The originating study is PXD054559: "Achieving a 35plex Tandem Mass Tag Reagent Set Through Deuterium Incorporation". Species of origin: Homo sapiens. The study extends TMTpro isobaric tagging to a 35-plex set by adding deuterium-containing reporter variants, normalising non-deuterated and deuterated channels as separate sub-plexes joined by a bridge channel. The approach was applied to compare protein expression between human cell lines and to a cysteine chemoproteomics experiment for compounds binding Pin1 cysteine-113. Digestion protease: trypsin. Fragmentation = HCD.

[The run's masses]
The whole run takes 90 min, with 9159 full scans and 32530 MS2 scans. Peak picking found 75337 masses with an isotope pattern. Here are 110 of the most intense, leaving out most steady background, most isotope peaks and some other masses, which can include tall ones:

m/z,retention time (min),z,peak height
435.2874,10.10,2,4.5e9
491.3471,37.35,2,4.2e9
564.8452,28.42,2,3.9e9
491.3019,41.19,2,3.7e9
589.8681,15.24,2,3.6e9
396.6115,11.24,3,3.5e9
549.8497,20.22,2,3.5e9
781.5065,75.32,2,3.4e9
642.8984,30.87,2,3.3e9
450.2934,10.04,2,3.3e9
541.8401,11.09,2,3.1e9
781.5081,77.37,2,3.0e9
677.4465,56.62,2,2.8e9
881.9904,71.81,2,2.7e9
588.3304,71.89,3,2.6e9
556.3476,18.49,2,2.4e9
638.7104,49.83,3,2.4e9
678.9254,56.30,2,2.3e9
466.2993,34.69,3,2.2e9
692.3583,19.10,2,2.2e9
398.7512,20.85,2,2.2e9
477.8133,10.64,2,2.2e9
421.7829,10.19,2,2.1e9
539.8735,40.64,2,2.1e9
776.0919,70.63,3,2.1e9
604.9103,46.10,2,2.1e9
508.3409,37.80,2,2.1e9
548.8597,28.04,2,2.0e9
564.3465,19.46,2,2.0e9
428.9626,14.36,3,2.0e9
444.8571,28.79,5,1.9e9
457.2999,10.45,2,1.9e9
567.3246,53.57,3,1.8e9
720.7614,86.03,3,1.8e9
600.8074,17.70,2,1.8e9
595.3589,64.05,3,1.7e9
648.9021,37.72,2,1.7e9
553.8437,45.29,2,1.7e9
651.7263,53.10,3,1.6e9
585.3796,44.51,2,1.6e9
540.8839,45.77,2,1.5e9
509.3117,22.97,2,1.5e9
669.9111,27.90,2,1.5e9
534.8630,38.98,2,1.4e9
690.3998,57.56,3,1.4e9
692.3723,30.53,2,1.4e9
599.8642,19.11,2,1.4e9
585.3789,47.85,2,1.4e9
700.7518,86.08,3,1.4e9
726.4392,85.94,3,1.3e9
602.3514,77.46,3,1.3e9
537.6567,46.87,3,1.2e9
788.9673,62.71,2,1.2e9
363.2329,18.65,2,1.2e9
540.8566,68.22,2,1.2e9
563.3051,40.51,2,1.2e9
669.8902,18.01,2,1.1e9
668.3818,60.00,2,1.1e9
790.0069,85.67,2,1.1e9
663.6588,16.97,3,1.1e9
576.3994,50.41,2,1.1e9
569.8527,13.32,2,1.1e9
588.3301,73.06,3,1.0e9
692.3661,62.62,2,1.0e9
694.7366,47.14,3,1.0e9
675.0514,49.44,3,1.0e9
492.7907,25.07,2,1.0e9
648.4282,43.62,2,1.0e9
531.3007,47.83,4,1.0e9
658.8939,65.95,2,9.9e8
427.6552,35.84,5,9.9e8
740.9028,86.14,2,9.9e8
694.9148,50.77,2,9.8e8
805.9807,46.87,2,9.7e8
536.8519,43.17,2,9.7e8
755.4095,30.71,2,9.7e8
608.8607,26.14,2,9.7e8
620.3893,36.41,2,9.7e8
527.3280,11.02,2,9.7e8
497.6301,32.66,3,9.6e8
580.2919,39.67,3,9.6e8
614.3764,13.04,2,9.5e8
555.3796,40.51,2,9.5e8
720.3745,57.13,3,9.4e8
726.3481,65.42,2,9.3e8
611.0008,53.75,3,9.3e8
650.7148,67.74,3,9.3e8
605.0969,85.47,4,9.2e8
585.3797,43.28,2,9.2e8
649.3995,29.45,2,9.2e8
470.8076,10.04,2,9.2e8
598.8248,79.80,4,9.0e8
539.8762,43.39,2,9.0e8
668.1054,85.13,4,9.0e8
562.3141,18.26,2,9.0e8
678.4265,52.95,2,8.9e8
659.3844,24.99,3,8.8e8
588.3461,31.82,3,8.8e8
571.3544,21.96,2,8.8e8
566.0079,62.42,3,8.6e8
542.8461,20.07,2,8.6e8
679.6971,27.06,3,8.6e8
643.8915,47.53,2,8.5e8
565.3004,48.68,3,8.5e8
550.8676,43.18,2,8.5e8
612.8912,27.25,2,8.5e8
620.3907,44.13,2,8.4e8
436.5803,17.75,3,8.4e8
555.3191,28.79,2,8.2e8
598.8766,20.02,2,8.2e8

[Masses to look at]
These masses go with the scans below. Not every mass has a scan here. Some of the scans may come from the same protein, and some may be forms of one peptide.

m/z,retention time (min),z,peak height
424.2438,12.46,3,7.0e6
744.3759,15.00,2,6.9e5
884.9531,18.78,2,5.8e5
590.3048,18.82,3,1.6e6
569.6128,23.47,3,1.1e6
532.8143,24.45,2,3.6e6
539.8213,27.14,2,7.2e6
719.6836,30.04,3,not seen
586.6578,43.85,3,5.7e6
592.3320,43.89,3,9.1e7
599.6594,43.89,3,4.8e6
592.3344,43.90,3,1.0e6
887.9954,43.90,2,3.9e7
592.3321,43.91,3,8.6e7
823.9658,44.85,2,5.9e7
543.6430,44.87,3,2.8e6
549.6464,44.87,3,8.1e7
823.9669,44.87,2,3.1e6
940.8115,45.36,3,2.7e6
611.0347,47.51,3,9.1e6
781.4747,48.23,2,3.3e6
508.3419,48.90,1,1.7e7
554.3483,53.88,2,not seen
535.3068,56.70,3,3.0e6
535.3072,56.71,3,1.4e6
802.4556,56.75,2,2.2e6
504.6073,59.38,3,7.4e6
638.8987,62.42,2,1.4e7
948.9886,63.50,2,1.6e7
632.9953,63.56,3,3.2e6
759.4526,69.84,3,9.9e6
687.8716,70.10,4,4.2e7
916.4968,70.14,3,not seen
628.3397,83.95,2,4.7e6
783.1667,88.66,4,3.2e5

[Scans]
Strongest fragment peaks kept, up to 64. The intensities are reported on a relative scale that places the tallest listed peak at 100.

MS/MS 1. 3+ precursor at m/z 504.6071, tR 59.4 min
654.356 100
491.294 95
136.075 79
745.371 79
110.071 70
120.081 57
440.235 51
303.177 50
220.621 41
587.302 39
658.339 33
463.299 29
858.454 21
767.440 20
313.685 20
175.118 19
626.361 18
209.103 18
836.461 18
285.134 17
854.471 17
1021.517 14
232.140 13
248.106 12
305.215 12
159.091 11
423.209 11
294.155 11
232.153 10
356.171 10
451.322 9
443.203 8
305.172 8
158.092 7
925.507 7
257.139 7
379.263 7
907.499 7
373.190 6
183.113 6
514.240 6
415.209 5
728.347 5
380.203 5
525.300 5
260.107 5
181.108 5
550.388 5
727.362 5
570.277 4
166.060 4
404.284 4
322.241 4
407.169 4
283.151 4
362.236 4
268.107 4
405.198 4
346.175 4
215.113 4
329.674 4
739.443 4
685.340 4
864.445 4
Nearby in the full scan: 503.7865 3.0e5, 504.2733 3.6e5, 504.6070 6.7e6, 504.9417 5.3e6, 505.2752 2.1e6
Leading candidate: [TMTpro]-WYLSAFHAGR (prob. 99%)
Protein: Oxysterol-binding protein-related protein 9 (OSBPL9, Q96SU4)
Interpreted peaks: [(110.071, "Imm-H"), (120.081, "Imm-F"), (136.075, "Imm-Y"), (158.092, "y1-NH3+"), (159.091, "Imm-W"), (175.118, "y1+"), (181.108, "int(HA-CO)"), (209.103, "int(HA)"), (215.113, "y2-NH3+"), (220.621, "y4++"), (232.140, "y2+"), (257.139, "int(FH-CO)"), (285.134, "int(FH)"), (294.155, "y5++"), (303.177, "y3+"), (305.215, "whole tag"), (329.674, "y6++"), (356.171, "int(AFH)"), (373.190, "y7++"), (423.209, "y4-NH3+"), (440.235, "y4+"), (443.203, "int(SAFH)"), (463.299, "a1+"), (491.294, "b1+"), (570.277, "y5-NH3+"), (587.302, "y5+"), (626.361, "a2+"), (654.356, "b2+"), (658.339, "y6+"), (727.362, "y7-H2O+"), (728.347, "y7-NH3+"), (739.443, "a3+"), (745.371, "y7+"), (767.440, "b3+"), (836.461, "b4-H2O+"), (854.471, "b4+"), (858.454, "y8+"), (907.499, "b5-H2O+"), (925.507, "b5+"), (1021.517, "y9+")]

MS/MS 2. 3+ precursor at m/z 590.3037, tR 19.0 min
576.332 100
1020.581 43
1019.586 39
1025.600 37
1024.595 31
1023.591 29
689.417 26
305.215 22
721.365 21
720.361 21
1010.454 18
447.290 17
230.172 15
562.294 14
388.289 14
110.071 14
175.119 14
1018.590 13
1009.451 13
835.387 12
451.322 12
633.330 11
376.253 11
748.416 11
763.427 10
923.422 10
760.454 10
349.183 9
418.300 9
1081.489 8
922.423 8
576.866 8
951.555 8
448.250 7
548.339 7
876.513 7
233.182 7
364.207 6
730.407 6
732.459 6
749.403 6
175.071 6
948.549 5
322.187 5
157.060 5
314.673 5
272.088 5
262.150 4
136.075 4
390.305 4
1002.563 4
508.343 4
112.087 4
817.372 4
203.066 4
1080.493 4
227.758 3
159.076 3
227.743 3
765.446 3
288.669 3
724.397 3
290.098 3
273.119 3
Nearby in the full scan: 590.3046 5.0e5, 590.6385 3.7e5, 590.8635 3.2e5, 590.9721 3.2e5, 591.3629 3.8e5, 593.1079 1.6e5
Leading candidate: [TMTpro]-AAEIASSDSANVSSR (prob. 99%)
Protein: Phosphatidylinositol 4,5-bisphosphate 3-kinase catalytic subunit beta isoform (PIK3CB, P42338)
Interpreted peaks: [(112.087, "Imm-R-NH3"), (175.119, "y1+"), (262.150, "y2+"), (272.088, "int(SSD-H2O)"), (273.119, "int(SAN)"), (290.098, "int(SSD)"), (305.215, "whole tag"), (349.183, "y3+"), (376.253, "b1+"), (447.290, "b2+"), (448.250, "y4+"), (548.339, "a3+"), (562.294, "y5+"), (576.332, "b3+"), (633.330, "y6+"), (689.417, "b4+"), (720.361, "y7+"), (732.459, "a5+"), (760.454, "b5+"), (817.372, "y8-H2O+"), (835.387, "y8+"), (922.423, "y9+"), (1009.451, "y10+"), (1080.493, "y11+")]

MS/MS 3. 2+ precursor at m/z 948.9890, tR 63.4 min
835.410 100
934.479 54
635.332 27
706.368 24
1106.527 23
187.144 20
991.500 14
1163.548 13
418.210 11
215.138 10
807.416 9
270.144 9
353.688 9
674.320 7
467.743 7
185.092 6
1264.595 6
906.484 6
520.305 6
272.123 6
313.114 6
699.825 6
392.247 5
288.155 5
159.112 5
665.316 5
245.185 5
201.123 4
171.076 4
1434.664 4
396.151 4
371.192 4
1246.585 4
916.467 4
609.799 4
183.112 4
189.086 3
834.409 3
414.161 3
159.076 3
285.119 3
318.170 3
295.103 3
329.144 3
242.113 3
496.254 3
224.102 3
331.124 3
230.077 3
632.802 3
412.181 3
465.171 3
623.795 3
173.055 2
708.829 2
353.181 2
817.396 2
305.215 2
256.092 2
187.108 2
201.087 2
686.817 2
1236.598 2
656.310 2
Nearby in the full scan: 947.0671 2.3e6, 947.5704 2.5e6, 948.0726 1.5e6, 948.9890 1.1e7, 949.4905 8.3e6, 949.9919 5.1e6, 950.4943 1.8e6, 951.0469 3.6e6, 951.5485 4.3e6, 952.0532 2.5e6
Leading candidate: [TMTpro]-SQDAEVGDGTTSVTLL (prob. 99%)
Protein: T-complex protein 1 subunit eta (CCT7, Q99832)
Interpreted peaks: [(159.076, "int(GT)"), (159.112, "int(SV-CO)"), (171.076, "int(TS-H2O)"), (173.055, "int(GD)"), (183.112, "int(VT-H2O)"), (187.108, "int(SV)"), (187.144, "int(TL-CO)"), (189.086, "int(TS)"), (201.087, "int(AE)"), (201.123, "int(VT)"), (215.138, "int(TL)"), (230.077, "int(GDG)"), (245.185, "y2+"), (270.144, "int(TSV-H2O)"), (272.123, "int(VGD)"), (288.155, "int(TSV)"), (305.215, "whole tag"), (329.144, "int(VGDG)"), (331.124, "int(GDGT)"), (392.247, "b1+"), (520.305, "b2+"), (635.332, "b3+"), (706.368, "b4+"), (807.416, "a5+"), (817.396, "b5-H2O+"), (835.410, "b5+"), (906.484, "y9+"), (916.467, "b6-H2O+"), (934.479, "b6+"), (991.500, "b7+"), (1106.527, "b8+"), (1163.548, "b9+"), (1236.598, "a10+"), (1246.585, "b10-H2O+"), (1264.595, "b10+"), (1434.664, "b12-H2O+")]

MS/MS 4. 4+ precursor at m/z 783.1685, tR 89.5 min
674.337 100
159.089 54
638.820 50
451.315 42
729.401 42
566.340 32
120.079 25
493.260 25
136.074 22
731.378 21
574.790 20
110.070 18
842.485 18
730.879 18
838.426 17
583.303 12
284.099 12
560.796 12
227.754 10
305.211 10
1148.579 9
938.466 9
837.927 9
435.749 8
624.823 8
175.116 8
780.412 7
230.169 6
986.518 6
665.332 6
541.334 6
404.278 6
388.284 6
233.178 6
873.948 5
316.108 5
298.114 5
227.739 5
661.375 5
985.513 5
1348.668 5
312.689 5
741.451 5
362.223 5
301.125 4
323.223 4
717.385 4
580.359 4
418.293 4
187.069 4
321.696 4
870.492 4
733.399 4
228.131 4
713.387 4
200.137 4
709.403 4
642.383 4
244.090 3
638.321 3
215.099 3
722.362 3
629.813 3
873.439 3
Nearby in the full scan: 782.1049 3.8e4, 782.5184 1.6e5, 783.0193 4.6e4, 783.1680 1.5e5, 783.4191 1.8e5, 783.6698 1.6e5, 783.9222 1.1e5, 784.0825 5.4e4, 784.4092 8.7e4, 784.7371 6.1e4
Leading candidate: [TMTpro]-VHTVEDYQAIVDAEWNILYDK[TMTpro] (prob. 99%)
Protein: T-complex protein 1 subunit eta (CCT7, Q99832)
Interpreted peaks: [(110.070, "Imm-H"), (136.074, "Imm-Y"), (159.089, "Imm-W"), (187.069, "int(DA)"), (200.137, "int(NI-CO)"), (215.099, "int(VD)"), (228.131, "int(NI)"), (301.125, "int(WN)"), (305.211, "whole tag"), (312.689, "b3-H2O++"), (316.108, "int(DAE)"), (321.696, "b3++"), (362.223, "b4-H2O++"), (404.278, "b1+"), (435.749, "b5++"), (451.315, "y1+"), (493.260, "b6++"), (541.334, "b2+"), (566.340, "y2+"), (574.790, "b7++"), (629.813, "b8-H2O++"), (638.820, "b8++"), (642.383, "b3+"), (665.332, "b9-H2O++"), (674.337, "b9++"), (722.362, "b10-NH3++"), (729.401, "y3+"), (730.879, "b10++"), (731.378, "b10++ M+1"), (741.451, "b4+"), (780.412, "b11++"), (837.927, "b12++"), (842.485, "y4+"), (870.492, "b5+"), (873.439, "b13++"), (873.948, "b13++ M+1"), (985.513, "b6+"), (986.518, "b6+ M+1"), (1148.579, "b7+")]

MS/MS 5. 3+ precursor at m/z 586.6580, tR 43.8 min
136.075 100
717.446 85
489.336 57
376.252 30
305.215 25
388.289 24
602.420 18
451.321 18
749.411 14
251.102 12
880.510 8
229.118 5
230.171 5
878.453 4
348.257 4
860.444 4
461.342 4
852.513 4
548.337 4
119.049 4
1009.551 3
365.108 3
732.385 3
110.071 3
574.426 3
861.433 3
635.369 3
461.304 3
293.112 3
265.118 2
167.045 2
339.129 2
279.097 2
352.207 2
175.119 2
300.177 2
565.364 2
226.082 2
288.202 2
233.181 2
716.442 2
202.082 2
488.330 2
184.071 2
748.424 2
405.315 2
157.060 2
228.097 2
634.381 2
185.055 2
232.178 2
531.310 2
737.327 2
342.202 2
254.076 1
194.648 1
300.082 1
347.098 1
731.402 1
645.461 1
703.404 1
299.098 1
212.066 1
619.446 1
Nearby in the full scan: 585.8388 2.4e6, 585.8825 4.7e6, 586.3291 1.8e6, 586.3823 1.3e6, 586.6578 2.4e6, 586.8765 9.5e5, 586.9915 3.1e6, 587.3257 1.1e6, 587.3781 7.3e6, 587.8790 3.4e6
Leading candidate: [TMTpro]-ALIDYEN[Ammonia-loss]SNK[TMTpro] (prob. 45%) / [TMTpro]-ALIDYENSN[Ammonia-loss]K[TMTpro] (prob. 30%) / other (prob. 25%)
These differ only in where the modification sits.
Protein: Sorting nexin-5 (SNX5, Q9Y5X3), if the peptide is right
Interpreted peaks, taking the likeliest candidate: [(136.075, "Imm-Y"), (157.060, "int(N[Ammonia-loss]S-CO)"), (167.045, "int(N[Ammonia-loss]S-H2O)"), (184.071, "int(SN-H2O)"), (185.055, "int(N[Ammonia-loss]S)"), (202.082, "int(SN)"), (229.118, "int(ID)"), (251.102, "int(DY-CO)"), (265.118, "int(YE-CO)"), (279.097, "int(DY)"), (293.112, "int(YE)"), (299.098, "int(N[Ammonia-loss]SN)"), (305.215, "whole tag"), (342.202, "int(LID)"), (348.257, "a1+"), (376.252, "b1+"), (451.321, "y1+"), (461.342, "a2+"), (489.336, "b2+"), (548.337, "y2-NH3+"), (565.364, "y2+"), (574.426, "a3+"), (602.420, "b3+"), (634.381, "y3-H2O+"), (635.369, "y3-NH3+"), (717.446, "b4+"), (731.402, "y4-H2O+"), (732.385, "y4-NH3+"), (749.411, "y4+"), (852.513, "a5+"), (860.444, "y5-H2O+"), (861.433, "y5-NH3+"), (878.453, "y5+"), (880.510, "b5+"), (1009.551, "b6+")]

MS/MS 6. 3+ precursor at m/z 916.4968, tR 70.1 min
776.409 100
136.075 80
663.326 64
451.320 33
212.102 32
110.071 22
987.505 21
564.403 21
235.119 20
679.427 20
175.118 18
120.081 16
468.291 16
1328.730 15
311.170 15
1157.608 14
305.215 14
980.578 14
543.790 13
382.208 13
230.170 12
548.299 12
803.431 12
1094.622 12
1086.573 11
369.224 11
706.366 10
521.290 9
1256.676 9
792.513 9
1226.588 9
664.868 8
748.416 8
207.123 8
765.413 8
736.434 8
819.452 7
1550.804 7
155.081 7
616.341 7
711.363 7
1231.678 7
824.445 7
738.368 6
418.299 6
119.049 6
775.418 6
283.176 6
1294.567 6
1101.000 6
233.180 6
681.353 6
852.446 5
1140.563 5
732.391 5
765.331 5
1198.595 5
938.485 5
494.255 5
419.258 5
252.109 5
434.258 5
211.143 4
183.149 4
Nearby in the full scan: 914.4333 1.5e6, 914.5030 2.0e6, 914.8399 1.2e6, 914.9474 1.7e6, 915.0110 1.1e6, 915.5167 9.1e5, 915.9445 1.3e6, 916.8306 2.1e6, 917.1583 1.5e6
Leading candidate: [TMTpro]-NEDIPNVAVYPHNGMIDLK[TMTpro] (prob. 99%)
Protein: Sodium/potassium-transporting ATPase subunit beta-3 (ATP1B3, P54709)
Interpreted peaks: [(110.071, "Imm-H"), (136.075, "Imm-Y"), (183.149, "int(IP-CO)"), (207.123, "int(PH-CO)"), (211.143, "int(IP)"), (212.102, "int(PN)"), (235.119, "int(PH)"), (252.109, "int(HN)"), (305.215, "whole tag"), (311.170, "int(PNV)"), (382.208, "int(PNVA)"), (419.258, "b1+"), (451.320, "y1+"), (548.299, "b2+"), (564.403, "y2+"), (616.341, "y8++"), (663.326, "b3+"), (664.868, "y9++"), (679.427, "y3+"), (748.416, "a4+"), (776.409, "b4+"), (792.513, "y4+"), (980.578, "y6+"), (987.505, "b6+"), (1086.573, "b7+"), (1094.622, "y7+"), (1157.608, "b8+"), (1231.678, "y8+"), (1256.676, "b9+"), (1328.730, "y9+")]

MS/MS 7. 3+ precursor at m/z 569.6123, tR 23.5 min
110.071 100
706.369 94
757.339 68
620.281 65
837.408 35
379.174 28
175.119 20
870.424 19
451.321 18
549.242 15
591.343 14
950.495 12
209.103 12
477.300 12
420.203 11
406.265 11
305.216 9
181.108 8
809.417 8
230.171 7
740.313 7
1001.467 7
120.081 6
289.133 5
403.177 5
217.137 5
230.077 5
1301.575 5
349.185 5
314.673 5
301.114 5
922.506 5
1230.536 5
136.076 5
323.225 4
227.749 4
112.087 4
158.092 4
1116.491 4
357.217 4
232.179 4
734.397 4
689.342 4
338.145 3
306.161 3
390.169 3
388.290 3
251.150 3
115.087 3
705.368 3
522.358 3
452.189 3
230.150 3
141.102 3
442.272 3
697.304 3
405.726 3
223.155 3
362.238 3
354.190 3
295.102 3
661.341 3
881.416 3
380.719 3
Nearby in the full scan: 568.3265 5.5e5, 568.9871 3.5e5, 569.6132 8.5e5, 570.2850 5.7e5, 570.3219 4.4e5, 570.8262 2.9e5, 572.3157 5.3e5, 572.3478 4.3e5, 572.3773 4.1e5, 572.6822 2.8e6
Leading candidate: [TMTpro]-TANDMIHAENMR (prob. 99%)
Protein: Moesin (MSN, P26038)
Interpreted peaks: [(110.071, "Imm-H"), (112.087, "Imm-R-NH3"), (158.092, "y1-NH3+"), (175.119, "y1+"), (181.108, "int(HA-CO)"), (209.103, "int(HA)"), (223.155, "int(IH-CO)"), (230.077, "int(ND)"), (251.150, "int(IH)"), (289.133, "y2-NH3+"), (301.114, "int(AND)"), (305.216, "whole tag"), (306.161, "y2+"), (338.145, "int(HAE)"), (379.174, "y6++"), (403.177, "y3-NH3+"), (406.265, "b1+"), (420.203, "y3+"), (452.189, "int(HAEN)"), (477.300, "b2+"), (549.242, "y4+"), (591.343, "b3+"), (620.281, "y5+"), (689.342, "b4-NH3+"), (706.369, "b4+"), (740.313, "y6-NH3+"), (757.339, "y6+"), (809.417, "a5+"), (837.408, "b5+"), (870.424, "y7+"), (950.495, "b6+"), (1001.467, "y8+"), (1116.491, "y9+"), (1230.536, "y10+"), (1301.575, "y11+")]

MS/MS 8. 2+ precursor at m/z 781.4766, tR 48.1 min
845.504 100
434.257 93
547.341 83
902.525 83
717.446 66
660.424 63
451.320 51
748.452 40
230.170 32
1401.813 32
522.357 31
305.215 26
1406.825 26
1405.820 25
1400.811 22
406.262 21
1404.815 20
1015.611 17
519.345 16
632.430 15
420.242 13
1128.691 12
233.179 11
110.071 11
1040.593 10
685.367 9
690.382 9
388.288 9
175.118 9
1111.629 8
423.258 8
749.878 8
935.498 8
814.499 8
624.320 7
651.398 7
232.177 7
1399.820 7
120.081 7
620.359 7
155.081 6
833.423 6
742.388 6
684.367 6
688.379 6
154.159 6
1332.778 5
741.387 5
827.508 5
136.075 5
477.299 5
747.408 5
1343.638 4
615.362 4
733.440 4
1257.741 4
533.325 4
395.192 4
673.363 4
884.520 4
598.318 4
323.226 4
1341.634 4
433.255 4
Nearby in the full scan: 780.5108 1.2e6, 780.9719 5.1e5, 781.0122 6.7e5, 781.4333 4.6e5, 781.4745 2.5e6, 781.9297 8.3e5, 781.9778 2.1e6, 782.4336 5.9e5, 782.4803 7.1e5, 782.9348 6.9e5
Leading candidate: [TMTpro]-ELLGPPEAK[TMTpro] (prob. 99%)
Protein: Kinesin-like protein KIF22 (KIF22, Q14807)
Interpreted peaks: [(155.081, "int(GP)"), (305.215, "whole tag"), (395.192, "int(PPEA)"), (406.262, "a1+"), (423.258, "y5++"), (434.257, "b1+"), (451.320, "y1+"), (519.345, "a2+"), (522.357, "y2+"), (547.341, "b2+"), (632.430, "a3+"), (651.398, "y3+"), (660.424, "b3+"), (717.446, "b4+"), (748.452, "y4+"), (814.499, "b5+"), (845.504, "y5+"), (884.520, "y6-H2O+"), (902.525, "y6+"), (1015.611, "y7+"), (1040.593, "b7+"), (1111.629, "b8+"), (1128.691, "y8+")]

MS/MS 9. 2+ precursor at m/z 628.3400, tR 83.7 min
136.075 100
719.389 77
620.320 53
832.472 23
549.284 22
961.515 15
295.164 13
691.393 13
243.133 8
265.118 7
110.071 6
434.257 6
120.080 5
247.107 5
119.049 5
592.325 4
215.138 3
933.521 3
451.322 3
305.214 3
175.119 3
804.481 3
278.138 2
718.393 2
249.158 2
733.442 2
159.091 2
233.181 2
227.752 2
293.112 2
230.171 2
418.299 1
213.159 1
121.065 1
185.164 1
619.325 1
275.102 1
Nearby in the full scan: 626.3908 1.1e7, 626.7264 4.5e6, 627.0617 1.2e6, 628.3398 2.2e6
Leading candidate: [TMTpro]-EDAVLEYL (prob. 99%)
Protein: Moesin (MSN, P26038)
Interpreted peaks: [(136.075, "Imm-Y"), (185.164, "int(VL-CO)"), (213.159, "int(VL)"), (215.138, "int(LE-CO)"), (243.133, "int(LE)"), (265.118, "int(EY-CO)"), (275.102, "int(EY-H2O)"), (293.112, "int(EY)"), (295.164, "y2+"), (305.214, "whole tag"), (434.257, "b1+"), (549.284, "b2+"), (592.325, "a3+"), (620.320, "b3+"), (691.393, "a4+"), (719.389, "b4+"), (804.481, "a5+"), (832.472, "b5+"), (933.521, "a6+"), (961.515, "b6+")]

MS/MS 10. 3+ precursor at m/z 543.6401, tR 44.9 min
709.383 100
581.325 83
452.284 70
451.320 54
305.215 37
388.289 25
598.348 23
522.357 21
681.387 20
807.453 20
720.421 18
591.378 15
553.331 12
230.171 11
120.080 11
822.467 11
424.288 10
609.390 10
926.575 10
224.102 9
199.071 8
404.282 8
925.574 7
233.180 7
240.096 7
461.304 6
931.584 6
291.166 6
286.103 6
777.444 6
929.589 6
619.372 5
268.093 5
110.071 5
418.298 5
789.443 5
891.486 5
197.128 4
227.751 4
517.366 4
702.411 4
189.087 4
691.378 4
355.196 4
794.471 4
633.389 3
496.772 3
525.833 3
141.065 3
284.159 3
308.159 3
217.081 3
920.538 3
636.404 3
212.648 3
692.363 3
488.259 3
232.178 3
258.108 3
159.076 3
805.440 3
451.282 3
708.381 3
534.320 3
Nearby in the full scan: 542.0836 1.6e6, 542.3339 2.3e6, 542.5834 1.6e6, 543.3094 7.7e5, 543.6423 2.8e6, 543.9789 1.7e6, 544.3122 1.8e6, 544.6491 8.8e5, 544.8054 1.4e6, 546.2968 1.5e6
Leading candidate: [TMTpro]-FEQLSES[Dehydrated]AK[TMTpro] (prob. 45%) / [TMTpro]-FEQLSE[Dehydrated]SAK[TMTpro] (prob. 40%) / other (prob. 15%)
These differ only in where the modification sits.
Protein: Sorting nexin-5 (SNX5, Q9Y5X3)
Interpreted peaks, taking the likeliest candidate: [(120.080, "Imm-F"), (141.065, "int(S[Dehydrated]A)"), (189.087, "int(SE-CO)"), (199.071, "int(ES[Dehydrated])"), (217.081, "int(SE)"), (240.096, "int(EQ-H2O)"), (258.108, "int(EQ)"), (268.093, "int(SES[Dehydrated]-H2O)"), (286.103, "int(SES[Dehydrated])"), (305.215, "whole tag"), (424.288, "a1+"), (451.320, "y1+"), (452.284, "b1+"), (522.357, "y2+"), (553.331, "a2+"), (581.325, "b2+"), (591.378, "y3+"), (681.387, "a3+"), (691.378, "b3-H2O+"), (692.363, "b3-NH3+"), (702.411, "y4-H2O+"), (709.383, "b3+"), (720.421, "y4+"), (789.443, "y5-H2O+"), (794.471, "a4+"), (805.440, "b4-NH3+"), (807.453, "y5+"), (822.467, "b4+"), (891.486, "b5-H2O+"), (920.538, "y6+")]

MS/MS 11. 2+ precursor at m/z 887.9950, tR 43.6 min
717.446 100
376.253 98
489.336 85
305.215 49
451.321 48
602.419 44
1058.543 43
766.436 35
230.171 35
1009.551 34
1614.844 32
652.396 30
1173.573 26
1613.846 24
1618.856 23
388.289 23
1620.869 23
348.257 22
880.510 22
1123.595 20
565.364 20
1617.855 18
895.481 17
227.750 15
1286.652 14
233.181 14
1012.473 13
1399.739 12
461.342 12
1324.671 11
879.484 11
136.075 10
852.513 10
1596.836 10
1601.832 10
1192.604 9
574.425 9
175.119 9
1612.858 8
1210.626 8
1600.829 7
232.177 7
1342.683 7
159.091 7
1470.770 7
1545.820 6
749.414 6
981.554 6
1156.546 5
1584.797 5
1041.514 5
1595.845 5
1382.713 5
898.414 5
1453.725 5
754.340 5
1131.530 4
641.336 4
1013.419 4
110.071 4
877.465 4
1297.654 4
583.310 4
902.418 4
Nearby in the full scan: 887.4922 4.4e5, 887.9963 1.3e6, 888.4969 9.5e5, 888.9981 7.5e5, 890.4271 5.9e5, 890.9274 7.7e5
Leading candidate: [TMTpro]-ALIDYENSNK[TMTpro] (prob. 99%)
Protein: Sorting nexin-5 (SNX5, Q9Y5X3)
Interpreted peaks: [(136.075, "Imm-Y"), (305.215, "whole tag"), (348.257, "a1+"), (376.253, "b1+"), (451.321, "y1+"), (461.342, "a2+"), (489.336, "b2+"), (565.364, "y2+"), (574.425, "a3+"), (602.419, "b3+"), (652.396, "y3+"), (717.446, "b4+"), (749.414, "y4-NH3+"), (766.436, "y4+"), (852.513, "a5+"), (877.465, "y5-H2O+"), (879.484, "parent-NH3++"), (880.510, "b5+"), (895.481, "y5+"), (981.554, "a6+"), (1009.551, "b6+"), (1041.514, "y6-NH3+"), (1058.543, "y6+"), (1123.595, "b7+"), (1156.546, "y7-NH3+"), (1173.573, "y7+"), (1210.626, "b8+"), (1286.652, "y8+"), (1324.671, "b9+"), (1382.713, "y9-NH3+"), (1399.739, "y9+")]

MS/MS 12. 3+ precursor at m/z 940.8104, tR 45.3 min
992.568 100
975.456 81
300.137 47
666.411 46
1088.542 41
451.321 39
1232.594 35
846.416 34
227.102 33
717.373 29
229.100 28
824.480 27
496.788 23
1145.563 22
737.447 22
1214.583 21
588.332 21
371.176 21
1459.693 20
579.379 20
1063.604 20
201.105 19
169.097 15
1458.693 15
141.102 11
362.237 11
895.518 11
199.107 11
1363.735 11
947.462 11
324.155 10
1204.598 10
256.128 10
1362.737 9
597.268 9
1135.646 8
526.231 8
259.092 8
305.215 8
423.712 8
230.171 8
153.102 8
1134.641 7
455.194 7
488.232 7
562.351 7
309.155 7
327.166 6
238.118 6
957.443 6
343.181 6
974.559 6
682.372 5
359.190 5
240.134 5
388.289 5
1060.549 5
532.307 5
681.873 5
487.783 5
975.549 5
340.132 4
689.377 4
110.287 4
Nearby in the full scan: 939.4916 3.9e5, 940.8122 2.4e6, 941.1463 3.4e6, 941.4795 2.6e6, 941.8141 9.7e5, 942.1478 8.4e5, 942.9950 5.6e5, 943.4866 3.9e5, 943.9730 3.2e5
Leading candidate: [TMTpro]-GPEEEEIGSPEPMAAPASASQK[TMTpro] (prob. 99%)
Protein: Kinesin-like protein KIF22 (KIF22, Q14807)
Interpreted peaks: [(141.102, "int(AP-CO)"), (169.097, "int(AP)"), (199.107, "int(PE-CO)"), (201.105, "int(PM-CO)"), (227.102, "int(PE)"), (229.100, "int(PM)"), (238.118, "int(PAS-H2O)"), (240.134, "int(AAP)"), (256.128, "int(PAS)"), (259.092, "int(EE)"), (300.137, "int(PMA)"), (305.215, "whole tag"), (324.155, "int(PEP)"), (327.166, "int(APAS)"), (362.237, "b1+"), (371.176, "int(PMAA)"), (451.321, "y1+"), (455.194, "int(PEPM)"), (487.783, "y7-H2O++"), (496.788, "y7++"), (526.231, "int(PEPMA)"), (532.307, "y8++"), (562.351, "y2-NH3+"), (579.379, "y2+"), (588.332, "b3+"), (597.268, "int(PEPMAA)"), (666.411, "y3+"), (681.873, "y11++"), (682.372, "y11++ M+1"), (689.377, "a4+"), (717.373, "b4+"), (737.447, "y4+"), (824.480, "y5+"), (846.416, "b5+"), (895.518, "y6+"), (947.462, "a6+"), (957.443, "b6-H2O+"), (974.559, "y7-H2O+"), (975.456, "b6+"), (975.549, "y7-NH3+"), (992.568, "y7+"), (1060.549, "a7+"), (1063.604, "y8+"), (1088.542, "b7+"), (1134.641, "y9+"), (1135.646, "y9+ M+1"), (1145.563, "b8+"), (1204.598, "a9+"), (1214.583, "b9-H2O+"), (1232.594, "b9+"), (1362.737, "y11+"), (1363.735, "y11+ M+1"), (1458.693, "b11+"), (1459.693, "b11+ M+1")]

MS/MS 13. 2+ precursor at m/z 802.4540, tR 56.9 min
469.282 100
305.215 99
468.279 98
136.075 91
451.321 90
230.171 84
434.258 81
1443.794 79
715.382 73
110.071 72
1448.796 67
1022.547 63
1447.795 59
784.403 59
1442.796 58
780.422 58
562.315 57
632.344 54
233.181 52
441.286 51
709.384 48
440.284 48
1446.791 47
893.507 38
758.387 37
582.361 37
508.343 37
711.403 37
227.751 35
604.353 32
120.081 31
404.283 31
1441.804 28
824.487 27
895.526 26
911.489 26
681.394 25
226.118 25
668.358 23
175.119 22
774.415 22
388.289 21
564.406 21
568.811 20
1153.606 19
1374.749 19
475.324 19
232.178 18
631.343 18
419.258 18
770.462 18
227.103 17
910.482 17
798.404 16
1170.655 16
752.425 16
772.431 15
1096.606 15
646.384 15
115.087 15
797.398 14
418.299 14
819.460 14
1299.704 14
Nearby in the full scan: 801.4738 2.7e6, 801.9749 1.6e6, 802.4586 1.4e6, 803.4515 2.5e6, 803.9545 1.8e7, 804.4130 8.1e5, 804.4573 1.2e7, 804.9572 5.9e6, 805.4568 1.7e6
Leading candidate: [TMTpro]-EQFALEMK[TMTpro] (prob. 99%)
Protein: YEATS domain-containing protein 2 (YEATS2, Q9ULM3)
Interpreted peaks: [(120.081, "Imm-F"), (305.215, "whole tag"), (434.258, "b1+"), (451.321, "y1+"), (562.315, "b2+"), (582.361, "y2+"), (681.394, "a3+"), (709.384, "b3+"), (711.403, "y3+"), (752.425, "a4+"), (780.422, "b4+"), (824.487, "y4+"), (893.507, "b5+"), (895.526, "y5+"), (1022.547, "b6+"), (1170.655, "y7+")]

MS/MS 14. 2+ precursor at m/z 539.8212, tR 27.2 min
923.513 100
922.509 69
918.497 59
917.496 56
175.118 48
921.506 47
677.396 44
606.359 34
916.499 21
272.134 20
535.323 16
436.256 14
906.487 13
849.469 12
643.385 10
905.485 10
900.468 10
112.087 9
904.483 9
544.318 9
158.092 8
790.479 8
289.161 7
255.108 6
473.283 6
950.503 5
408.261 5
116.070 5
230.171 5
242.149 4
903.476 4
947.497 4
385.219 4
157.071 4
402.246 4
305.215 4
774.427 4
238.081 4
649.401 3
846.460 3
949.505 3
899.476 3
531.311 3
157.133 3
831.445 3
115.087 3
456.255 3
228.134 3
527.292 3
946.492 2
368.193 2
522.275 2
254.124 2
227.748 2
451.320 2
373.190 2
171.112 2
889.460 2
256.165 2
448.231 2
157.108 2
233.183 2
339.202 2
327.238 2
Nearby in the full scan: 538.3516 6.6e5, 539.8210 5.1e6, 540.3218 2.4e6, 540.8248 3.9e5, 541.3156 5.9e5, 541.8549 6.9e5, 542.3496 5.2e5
Leading candidate: [TMTpro]-MVAAINR (prob. 99%)
Protein: Mitochondrial disaggregase (CLPB, Q9H078)
Interpreted peaks: [(112.087, "Imm-R-NH3"), (157.108, "y1-H2O+"), (158.092, "y1-NH3+"), (175.118, "y1+"), (242.149, "int(VAA)"), (256.165, "int(AAI)"), (272.134, "y2-NH3+"), (289.161, "y2+"), (305.215, "whole tag"), (385.219, "y3-NH3+"), (402.246, "y3+"), (408.261, "a1+"), (436.256, "b1+"), (456.255, "y4-NH3+"), (473.283, "y4+"), (527.292, "y5-NH3+"), (531.311, "parent-NH3++"), (535.323, "b2+"), (544.318, "y5+"), (606.359, "b3+"), (643.385, "y6+"), (649.401, "a4+"), (677.396, "b4+"), (790.479, "b5+")]

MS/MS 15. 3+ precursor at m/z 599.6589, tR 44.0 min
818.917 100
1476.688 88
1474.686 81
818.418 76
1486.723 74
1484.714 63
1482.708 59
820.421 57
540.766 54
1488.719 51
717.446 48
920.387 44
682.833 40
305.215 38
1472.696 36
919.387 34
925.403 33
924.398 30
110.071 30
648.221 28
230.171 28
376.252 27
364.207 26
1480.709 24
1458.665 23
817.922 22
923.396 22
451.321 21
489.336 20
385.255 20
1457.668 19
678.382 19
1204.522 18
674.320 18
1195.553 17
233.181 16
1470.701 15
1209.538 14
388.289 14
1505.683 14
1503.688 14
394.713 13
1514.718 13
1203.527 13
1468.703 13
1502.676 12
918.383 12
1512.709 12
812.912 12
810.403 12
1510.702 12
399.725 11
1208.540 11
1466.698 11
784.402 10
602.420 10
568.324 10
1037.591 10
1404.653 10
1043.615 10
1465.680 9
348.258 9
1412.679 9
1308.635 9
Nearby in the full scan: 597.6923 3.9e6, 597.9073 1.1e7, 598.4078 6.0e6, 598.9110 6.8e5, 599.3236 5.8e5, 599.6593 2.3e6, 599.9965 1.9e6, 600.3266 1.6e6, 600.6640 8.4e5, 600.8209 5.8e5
Leading candidate: [TMTpro]-ALIDYENSNK[TMTpro] plus a sodium ion in place of a proton (+21.982 Da), site not determined (prob. 40%) / other (prob. 60%)
Protein: Sorting nexin-5 (SNX5, Q9Y5X3), if the peptide is right
Interpreted peaks: [(305.215, "whole tag"), (348.258, "a1+"), (376.252, "b1+"), (451.321, "y1+"), (489.336, "b2+"), (540.766, "y6++"), (602.420, "b3+"), (717.446, "b4+"), (1195.553, "y7+"), (1308.635, "y8+")]

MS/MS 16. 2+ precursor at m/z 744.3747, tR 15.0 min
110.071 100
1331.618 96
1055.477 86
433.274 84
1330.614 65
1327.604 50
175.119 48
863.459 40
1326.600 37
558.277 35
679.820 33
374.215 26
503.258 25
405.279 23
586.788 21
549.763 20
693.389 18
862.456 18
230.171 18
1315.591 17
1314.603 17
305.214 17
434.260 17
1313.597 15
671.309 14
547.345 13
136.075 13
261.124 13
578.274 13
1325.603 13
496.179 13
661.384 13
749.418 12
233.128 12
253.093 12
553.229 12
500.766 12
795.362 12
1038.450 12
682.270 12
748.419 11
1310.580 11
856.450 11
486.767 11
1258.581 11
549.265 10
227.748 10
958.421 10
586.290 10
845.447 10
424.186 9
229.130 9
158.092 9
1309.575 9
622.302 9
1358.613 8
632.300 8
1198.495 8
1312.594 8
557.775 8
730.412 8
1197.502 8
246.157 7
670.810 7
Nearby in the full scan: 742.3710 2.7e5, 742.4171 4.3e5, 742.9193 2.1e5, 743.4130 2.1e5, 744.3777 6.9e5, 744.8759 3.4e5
Leading candidate: [TMTpro]-QPYYEEQAR (prob. 99%)
Protein: Transcription factor SOX-13 (SOX13, Q9UN79) (or a close relative)
Interpreted peaks: [(136.075, "Imm-Y"), (158.092, "y1-NH3+"), (175.119, "y1+"), (229.130, "y2-NH3+"), (246.157, "y2+"), (305.214, "whole tag"), (374.215, "y3+"), (405.279, "a1+"), (424.186, "int(PYY)"), (433.274, "b1+"), (503.258, "y4+"), (553.229, "int(PYYE)"), (632.300, "y5+"), (682.270, "int(PYYEE)"), (693.389, "b3+"), (795.362, "y6+"), (856.450, "b4+"), (958.421, "y7+"), (1038.450, "y8-NH3+"), (1055.477, "y8+")]

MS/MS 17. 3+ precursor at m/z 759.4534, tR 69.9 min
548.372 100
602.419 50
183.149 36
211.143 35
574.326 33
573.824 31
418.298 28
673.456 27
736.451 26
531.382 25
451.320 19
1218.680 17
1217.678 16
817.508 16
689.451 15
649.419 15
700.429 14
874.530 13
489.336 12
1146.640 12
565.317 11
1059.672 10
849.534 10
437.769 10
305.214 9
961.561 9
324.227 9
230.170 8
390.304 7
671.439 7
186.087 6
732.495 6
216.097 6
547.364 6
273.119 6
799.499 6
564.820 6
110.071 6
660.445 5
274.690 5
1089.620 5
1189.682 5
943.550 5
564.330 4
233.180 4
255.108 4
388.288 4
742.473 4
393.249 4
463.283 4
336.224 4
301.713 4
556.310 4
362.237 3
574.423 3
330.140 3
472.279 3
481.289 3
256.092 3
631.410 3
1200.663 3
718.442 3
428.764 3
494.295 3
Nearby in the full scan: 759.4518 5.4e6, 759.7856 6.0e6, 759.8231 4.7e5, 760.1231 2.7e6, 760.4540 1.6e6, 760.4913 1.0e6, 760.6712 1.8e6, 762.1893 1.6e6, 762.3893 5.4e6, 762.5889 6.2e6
Leading candidate: [TMTpro]-LLASQGSQGAPLLSTPK[TMTpro] (prob. 99%)
Protein: Kinesin-like protein KIF22 (KIF22, Q14807)
Interpreted peaks: [(183.149, "int(PL-CO)"), (186.087, "int(QG)"), (211.143, "int(PL)"), (216.097, "int(SQ)"), (255.108, "int(SQG-H2O)"), (273.119, "int(SQG)"), (274.690, "y2++"), (305.214, "whole tag"), (324.227, "int(PLL)"), (330.140, "int(GSQG)"), (390.304, "a1+"), (418.298, "b1+"), (451.320, "y1+"), (531.382, "b2+"), (548.372, "y2+"), (574.423, "a3+"), (602.419, "b3+"), (631.410, "y3-H2O+"), (649.419, "y3+"), (671.439, "b4-H2O+"), (689.451, "b4+"), (718.442, "y4-H2O+"), (736.451, "y4+"), (799.499, "b5-H2O+"), (817.508, "b5+"), (849.534, "y5+"), (874.530, "b6+"), (943.550, "b7-H2O+"), (961.561, "b7+"), (1059.672, "y7+"), (1089.620, "b8+"), (1146.640, "b9+"), (1189.682, "a10+"), (1200.663, "b10-NH3+"), (1217.678, "b10+"), (1218.680, "b10+ M+1")]

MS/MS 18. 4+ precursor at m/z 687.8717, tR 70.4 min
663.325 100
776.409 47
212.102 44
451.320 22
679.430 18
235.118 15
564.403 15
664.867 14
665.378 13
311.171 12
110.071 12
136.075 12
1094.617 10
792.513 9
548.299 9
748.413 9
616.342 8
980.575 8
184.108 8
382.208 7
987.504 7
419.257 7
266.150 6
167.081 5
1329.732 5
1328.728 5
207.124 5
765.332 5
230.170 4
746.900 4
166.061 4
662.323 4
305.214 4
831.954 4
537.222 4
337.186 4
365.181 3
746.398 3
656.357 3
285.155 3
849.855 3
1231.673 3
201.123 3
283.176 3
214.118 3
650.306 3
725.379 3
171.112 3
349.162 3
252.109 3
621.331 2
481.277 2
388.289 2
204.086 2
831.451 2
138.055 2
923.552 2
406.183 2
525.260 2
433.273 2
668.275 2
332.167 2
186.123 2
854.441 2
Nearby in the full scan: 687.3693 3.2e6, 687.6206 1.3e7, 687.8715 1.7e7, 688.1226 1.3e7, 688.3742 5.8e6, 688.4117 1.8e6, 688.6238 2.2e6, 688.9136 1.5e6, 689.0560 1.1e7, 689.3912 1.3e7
Leading candidate: [TMTpro]-NEDIPNVAVYPHNGMIDLK[TMTpro] selected as M+1 (prob. 99%)
Protein: Sodium/potassium-transporting ATPase subunit beta-3 (ATP1B3, P54709)
Interpreted peaks: [(110.071, "Imm-H"), (136.075, "Imm-Y"), (171.112, "int(VA)"), (184.108, "int(PN-CO)"), (186.123, "int(NV-CO)"), (207.124, "int(PH-CO)"), (212.102, "int(PN)"), (214.118, "int(NV)"), (235.118, "int(PH)"), (252.109, "int(HN)"), (285.155, "int(NVA)"), (305.214, "whole tag"), (311.171, "int(PNV)"), (349.162, "int(PHN)"), (382.208, "int(PNVA)"), (406.183, "int(PHNG)"), (419.257, "b1+"), (451.320, "y1+"), (481.277, "int(PNVAV)"), (537.222, "int(PHNGM)"), (548.299, "b2+"), (564.403, "y2+"), (616.342, "y8++"), (650.306, "int(PHNGMI)"), (656.357, "y9-NH3++"), (663.325, "b3+"), (664.867, "y9++"), (679.430, "y3+"), (746.398, "y10++"), (746.900, "y10++ M+1"), (748.413, "a4+"), (776.409, "b4+"), (792.513, "y4+"), (831.451, "y12++"), (831.954, "y12++ M+1"), (923.552, "y5+"), (980.575, "y6+"), (987.504, "b6+"), (1094.617, "y7+"), (1231.673, "y8+"), (1328.728, "y9+"), (1329.732, "y9+ M+1")]

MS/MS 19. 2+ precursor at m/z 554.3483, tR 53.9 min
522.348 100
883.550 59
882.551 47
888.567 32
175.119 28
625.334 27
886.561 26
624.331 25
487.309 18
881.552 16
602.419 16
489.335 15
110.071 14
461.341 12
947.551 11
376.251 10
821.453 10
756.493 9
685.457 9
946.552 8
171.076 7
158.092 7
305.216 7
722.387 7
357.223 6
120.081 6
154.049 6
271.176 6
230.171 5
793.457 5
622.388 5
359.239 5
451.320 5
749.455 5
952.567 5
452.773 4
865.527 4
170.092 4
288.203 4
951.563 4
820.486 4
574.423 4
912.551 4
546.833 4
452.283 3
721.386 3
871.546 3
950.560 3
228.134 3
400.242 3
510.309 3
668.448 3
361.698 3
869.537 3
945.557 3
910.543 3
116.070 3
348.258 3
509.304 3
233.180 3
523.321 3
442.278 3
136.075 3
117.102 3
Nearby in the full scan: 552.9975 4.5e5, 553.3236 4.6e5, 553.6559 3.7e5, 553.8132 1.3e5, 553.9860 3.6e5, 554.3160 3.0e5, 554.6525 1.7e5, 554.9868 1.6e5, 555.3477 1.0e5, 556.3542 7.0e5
Leading candidate: [TMTpro]-AILM[Oxidation]ALR (prob. 99%)
Protein: Periodic tryptophan protein 2 homolog (PWP2, Q15269)
Interpreted peaks: [(158.092, "y1-NH3+"), (175.119, "y1+"), (271.176, "y2-NH3+"), (288.203, "y2+"), (305.216, "whole tag"), (348.258, "a1+"), (359.239, "y3+"), (376.251, "b1+"), (442.278, "y4-CH4SO+"), (461.341, "a2+"), (489.335, "b2+"), (522.348, "parent-CH4SO++"), (574.423, "a3+"), (602.419, "b3+"), (668.448, "y6-CH4SO+"), (685.457, "b4-CH4SO+"), (749.455, "b4+"), (756.493, "b5-CH4SO+"), (820.486, "b5+")]

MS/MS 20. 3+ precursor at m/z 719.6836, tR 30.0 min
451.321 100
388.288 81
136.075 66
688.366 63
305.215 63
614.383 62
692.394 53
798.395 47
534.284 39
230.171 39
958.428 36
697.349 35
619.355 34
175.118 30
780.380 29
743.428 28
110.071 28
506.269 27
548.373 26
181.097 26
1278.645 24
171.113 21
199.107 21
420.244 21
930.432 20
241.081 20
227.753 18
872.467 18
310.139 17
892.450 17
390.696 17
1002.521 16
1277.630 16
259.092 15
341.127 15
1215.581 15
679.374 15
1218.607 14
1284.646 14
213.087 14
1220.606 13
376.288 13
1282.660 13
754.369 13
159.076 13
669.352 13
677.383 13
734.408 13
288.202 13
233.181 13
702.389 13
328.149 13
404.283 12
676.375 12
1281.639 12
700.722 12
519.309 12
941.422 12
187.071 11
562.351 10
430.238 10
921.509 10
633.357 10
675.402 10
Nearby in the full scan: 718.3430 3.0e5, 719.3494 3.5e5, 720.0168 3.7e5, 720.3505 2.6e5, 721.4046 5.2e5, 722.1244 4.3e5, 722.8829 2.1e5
Leading candidate: [TMTpro]-DNYTC[Carbamidomethyl]PTEEEYK[TMTpro] (prob. 99%)
Protein: Geranylgeranyl pyrophosphate synthase (GGPS1, O95749)
Interpreted peaks: [(136.075, "Imm-Y"), (305.215, "whole tag"), (310.139, "int(PTE-H2O)"), (328.149, "int(PTE)"), (420.244, "b1+"), (451.321, "y1+"), (534.284, "b2+"), (614.383, "y2+"), (669.352, "a3+"), (697.349, "b3+"), (743.428, "y3+"), (780.380, "b4-H2O+"), (798.395, "b4+"), (872.467, "y4+"), (930.432, "a5+"), (958.428, "b5+")]

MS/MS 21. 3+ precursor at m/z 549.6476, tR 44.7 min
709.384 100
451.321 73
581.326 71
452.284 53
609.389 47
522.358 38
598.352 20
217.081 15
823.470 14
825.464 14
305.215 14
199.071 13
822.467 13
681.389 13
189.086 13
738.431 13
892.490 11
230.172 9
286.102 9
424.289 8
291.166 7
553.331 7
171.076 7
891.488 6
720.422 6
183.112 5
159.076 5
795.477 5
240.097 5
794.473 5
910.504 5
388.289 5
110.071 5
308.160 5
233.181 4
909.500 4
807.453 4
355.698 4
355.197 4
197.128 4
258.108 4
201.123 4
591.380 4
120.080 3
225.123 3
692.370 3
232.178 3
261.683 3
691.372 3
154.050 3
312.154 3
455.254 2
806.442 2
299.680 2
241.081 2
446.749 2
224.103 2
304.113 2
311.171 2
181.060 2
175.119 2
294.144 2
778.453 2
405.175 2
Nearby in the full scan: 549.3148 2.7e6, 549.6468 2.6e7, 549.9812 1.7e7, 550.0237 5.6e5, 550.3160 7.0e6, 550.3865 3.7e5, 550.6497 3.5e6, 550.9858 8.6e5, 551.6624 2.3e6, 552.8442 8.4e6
Leading candidate: [TMTpro]-FEQLSESAK[TMTpro] (prob. 99%)
Protein: Sorting nexin-5 (SNX5, Q9Y5X3)
Interpreted peaks: [(120.080, "Imm-F"), (159.076, "int(SA)"), (183.112, "int(LS-H2O)"), (189.086, "int(SE-CO)"), (199.071, "int(SE-H2O)"), (201.123, "int(LS)"), (217.081, "int(SE)"), (240.097, "int(EQ-H2O)"), (258.108, "int(EQ)"), (261.683, "y2++"), (286.102, "int(SES-H2O)"), (304.113, "int(SES)"), (305.215, "whole tag"), (424.289, "a1+"), (451.321, "y1+"), (452.284, "b1+"), (522.358, "y2+"), (553.331, "a2+"), (581.326, "b2+"), (591.380, "y3-H2O+"), (609.389, "y3+"), (681.389, "a3+"), (691.372, "b3-H2O+"), (709.384, "b3+"), (720.422, "y4-H2O+"), (738.431, "y4+"), (794.473, "a4+"), (807.453, "y5-H2O+"), (822.467, "b4+"), (825.464, "y5+"), (891.488, "b5-H2O+"), (909.500, "b5+")]

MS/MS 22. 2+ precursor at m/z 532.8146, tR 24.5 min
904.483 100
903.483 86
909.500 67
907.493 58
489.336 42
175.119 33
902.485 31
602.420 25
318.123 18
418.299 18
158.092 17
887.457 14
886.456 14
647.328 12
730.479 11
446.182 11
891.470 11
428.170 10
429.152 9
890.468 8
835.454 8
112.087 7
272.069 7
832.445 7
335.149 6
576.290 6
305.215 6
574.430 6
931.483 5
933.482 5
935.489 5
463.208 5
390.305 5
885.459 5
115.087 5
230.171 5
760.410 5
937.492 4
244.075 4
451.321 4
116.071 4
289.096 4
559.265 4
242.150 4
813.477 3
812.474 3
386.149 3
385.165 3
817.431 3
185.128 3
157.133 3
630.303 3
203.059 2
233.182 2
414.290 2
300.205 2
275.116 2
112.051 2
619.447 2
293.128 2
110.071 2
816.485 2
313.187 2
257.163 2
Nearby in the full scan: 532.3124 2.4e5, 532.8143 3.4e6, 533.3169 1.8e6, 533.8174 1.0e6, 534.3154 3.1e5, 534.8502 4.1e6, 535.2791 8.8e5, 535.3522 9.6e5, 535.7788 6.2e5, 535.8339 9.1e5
Leading candidate: none found

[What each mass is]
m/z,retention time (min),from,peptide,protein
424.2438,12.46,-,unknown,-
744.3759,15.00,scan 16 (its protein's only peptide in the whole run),[TMTpro]-QPYYEEQAR,SOX13 (or a close relative) (rests on one peptide)
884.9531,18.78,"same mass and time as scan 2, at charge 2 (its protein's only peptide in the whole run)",[TMTpro]-AAEIASSDSANVSSR,PIK3CB (rests on one peptide)
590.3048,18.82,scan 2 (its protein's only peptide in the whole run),[TMTpro]-AAEIASSDSANVSSR,PIK3CB (rests on one peptide)
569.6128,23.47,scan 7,[TMTpro]-TANDMIHAENMR,MSN
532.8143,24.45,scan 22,unknown,-
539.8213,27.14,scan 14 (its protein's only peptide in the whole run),[TMTpro]-MVAAINR,CLPB (rests on one peptide)
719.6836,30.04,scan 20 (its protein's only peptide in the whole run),[TMTpro]-DNYTC[Carbamidomethyl]PTEEEYK[TMTpro],GGPS1 (rests on one peptide)
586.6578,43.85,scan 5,[TMTpro]-ALIDYEN[Ammonia-loss]SNK[TMTpro] (only a guess),"SNX5, if the peptide is right"
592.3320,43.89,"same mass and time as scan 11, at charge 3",[TMTpro]-ALIDYENSNK[TMTpro],SNX5
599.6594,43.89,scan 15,"[TMTpro]-ALIDYENSNK[TMTpro] and a sodium ion in place of a proton (+21.982 Da), position not fixed by the fragments (only a guess)","SNX5, if the peptide is right"
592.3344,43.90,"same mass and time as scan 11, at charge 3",[TMTpro]-ALIDYENSNK[TMTpro],SNX5
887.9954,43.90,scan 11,[TMTpro]-ALIDYENSNK[TMTpro],SNX5
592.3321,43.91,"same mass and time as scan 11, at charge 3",[TMTpro]-ALIDYENSNK[TMTpro],SNX5
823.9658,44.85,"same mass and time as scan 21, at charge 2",[TMTpro]-FEQLSESAK[TMTpro],SNX5
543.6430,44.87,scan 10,[TMTpro]-FEQLSES[Dehydrated]AK[TMTpro] (site uncertain),SNX5
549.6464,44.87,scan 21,[TMTpro]-FEQLSESAK[TMTpro],SNX5
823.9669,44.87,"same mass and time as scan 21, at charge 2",[TMTpro]-FEQLSESAK[TMTpro],SNX5
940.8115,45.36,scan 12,[TMTpro]-GPEEEEIGSPEPMAAPASASQK[TMTpro],KIF22
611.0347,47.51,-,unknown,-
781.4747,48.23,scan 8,[TMTpro]-ELLGPPEAK[TMTpro],KIF22
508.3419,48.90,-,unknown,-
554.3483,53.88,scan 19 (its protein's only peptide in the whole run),[TMTpro]-AILM[Oxidation]ALR,PWP2 (rests on one peptide)
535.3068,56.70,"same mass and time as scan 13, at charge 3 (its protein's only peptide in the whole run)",[TMTpro]-EQFALEMK[TMTpro],YEATS2 (rests on one peptide)
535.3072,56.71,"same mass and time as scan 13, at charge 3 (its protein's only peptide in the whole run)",[TMTpro]-EQFALEMK[TMTpro],YEATS2 (rests on one peptide)
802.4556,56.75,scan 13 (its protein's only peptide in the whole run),[TMTpro]-EQFALEMK[TMTpro],YEATS2 (rests on one peptide)
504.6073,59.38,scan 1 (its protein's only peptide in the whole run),[TMTpro]-WYLSAFHAGR,OSBPL9 (rests on one peptide)
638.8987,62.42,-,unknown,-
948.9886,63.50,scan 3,[TMTpro]-SQDAEVGDGTTSVTLL,CCT7
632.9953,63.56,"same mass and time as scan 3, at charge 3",[TMTpro]-SQDAEVGDGTTSVTLL,CCT7
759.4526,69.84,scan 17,[TMTpro]-LLASQGSQGAPLLSTPK[TMTpro],KIF22
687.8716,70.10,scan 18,[TMTpro]-NEDIPNVAVYPHNGMIDLK[TMTpro] selected as M+1,ATP1B3
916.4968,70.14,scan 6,[TMTpro]-NEDIPNVAVYPHNGMIDLK[TMTpro],ATP1B3
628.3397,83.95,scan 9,[TMTpro]-EDAVLEYL,MSN
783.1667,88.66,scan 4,[TMTpro]-VHTVEDYQAIVDAEWNILYDK[TMTpro],CCT7

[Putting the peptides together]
- Scans 3 and 4: 2 peptides of T-complex protein 1 subunit eta (CCT7, Q99832). These scans cover residues 85-100 and 257-277 of its 543 residues.
- Scans 7 and 9: 2 peptides of Moesin (MSN, P26038). These scans cover residues 185-192 and 539-550 of its 577 residues.
- Scans 8, 12 and 17: 3 peptides of Kinesin-like protein KIF22 (KIF22, Q14807). These scans cover residues 392-400, 404-425 and 449-465 of its 665 residues.
- Scans 10, 11 and 21: 2 peptides of Sorting nexin-5 (SNX5, Q9Y5X3). These scans cover residues 315-324 and 350-358 of its 404 residues. Scans 5 and 15 may belong here too.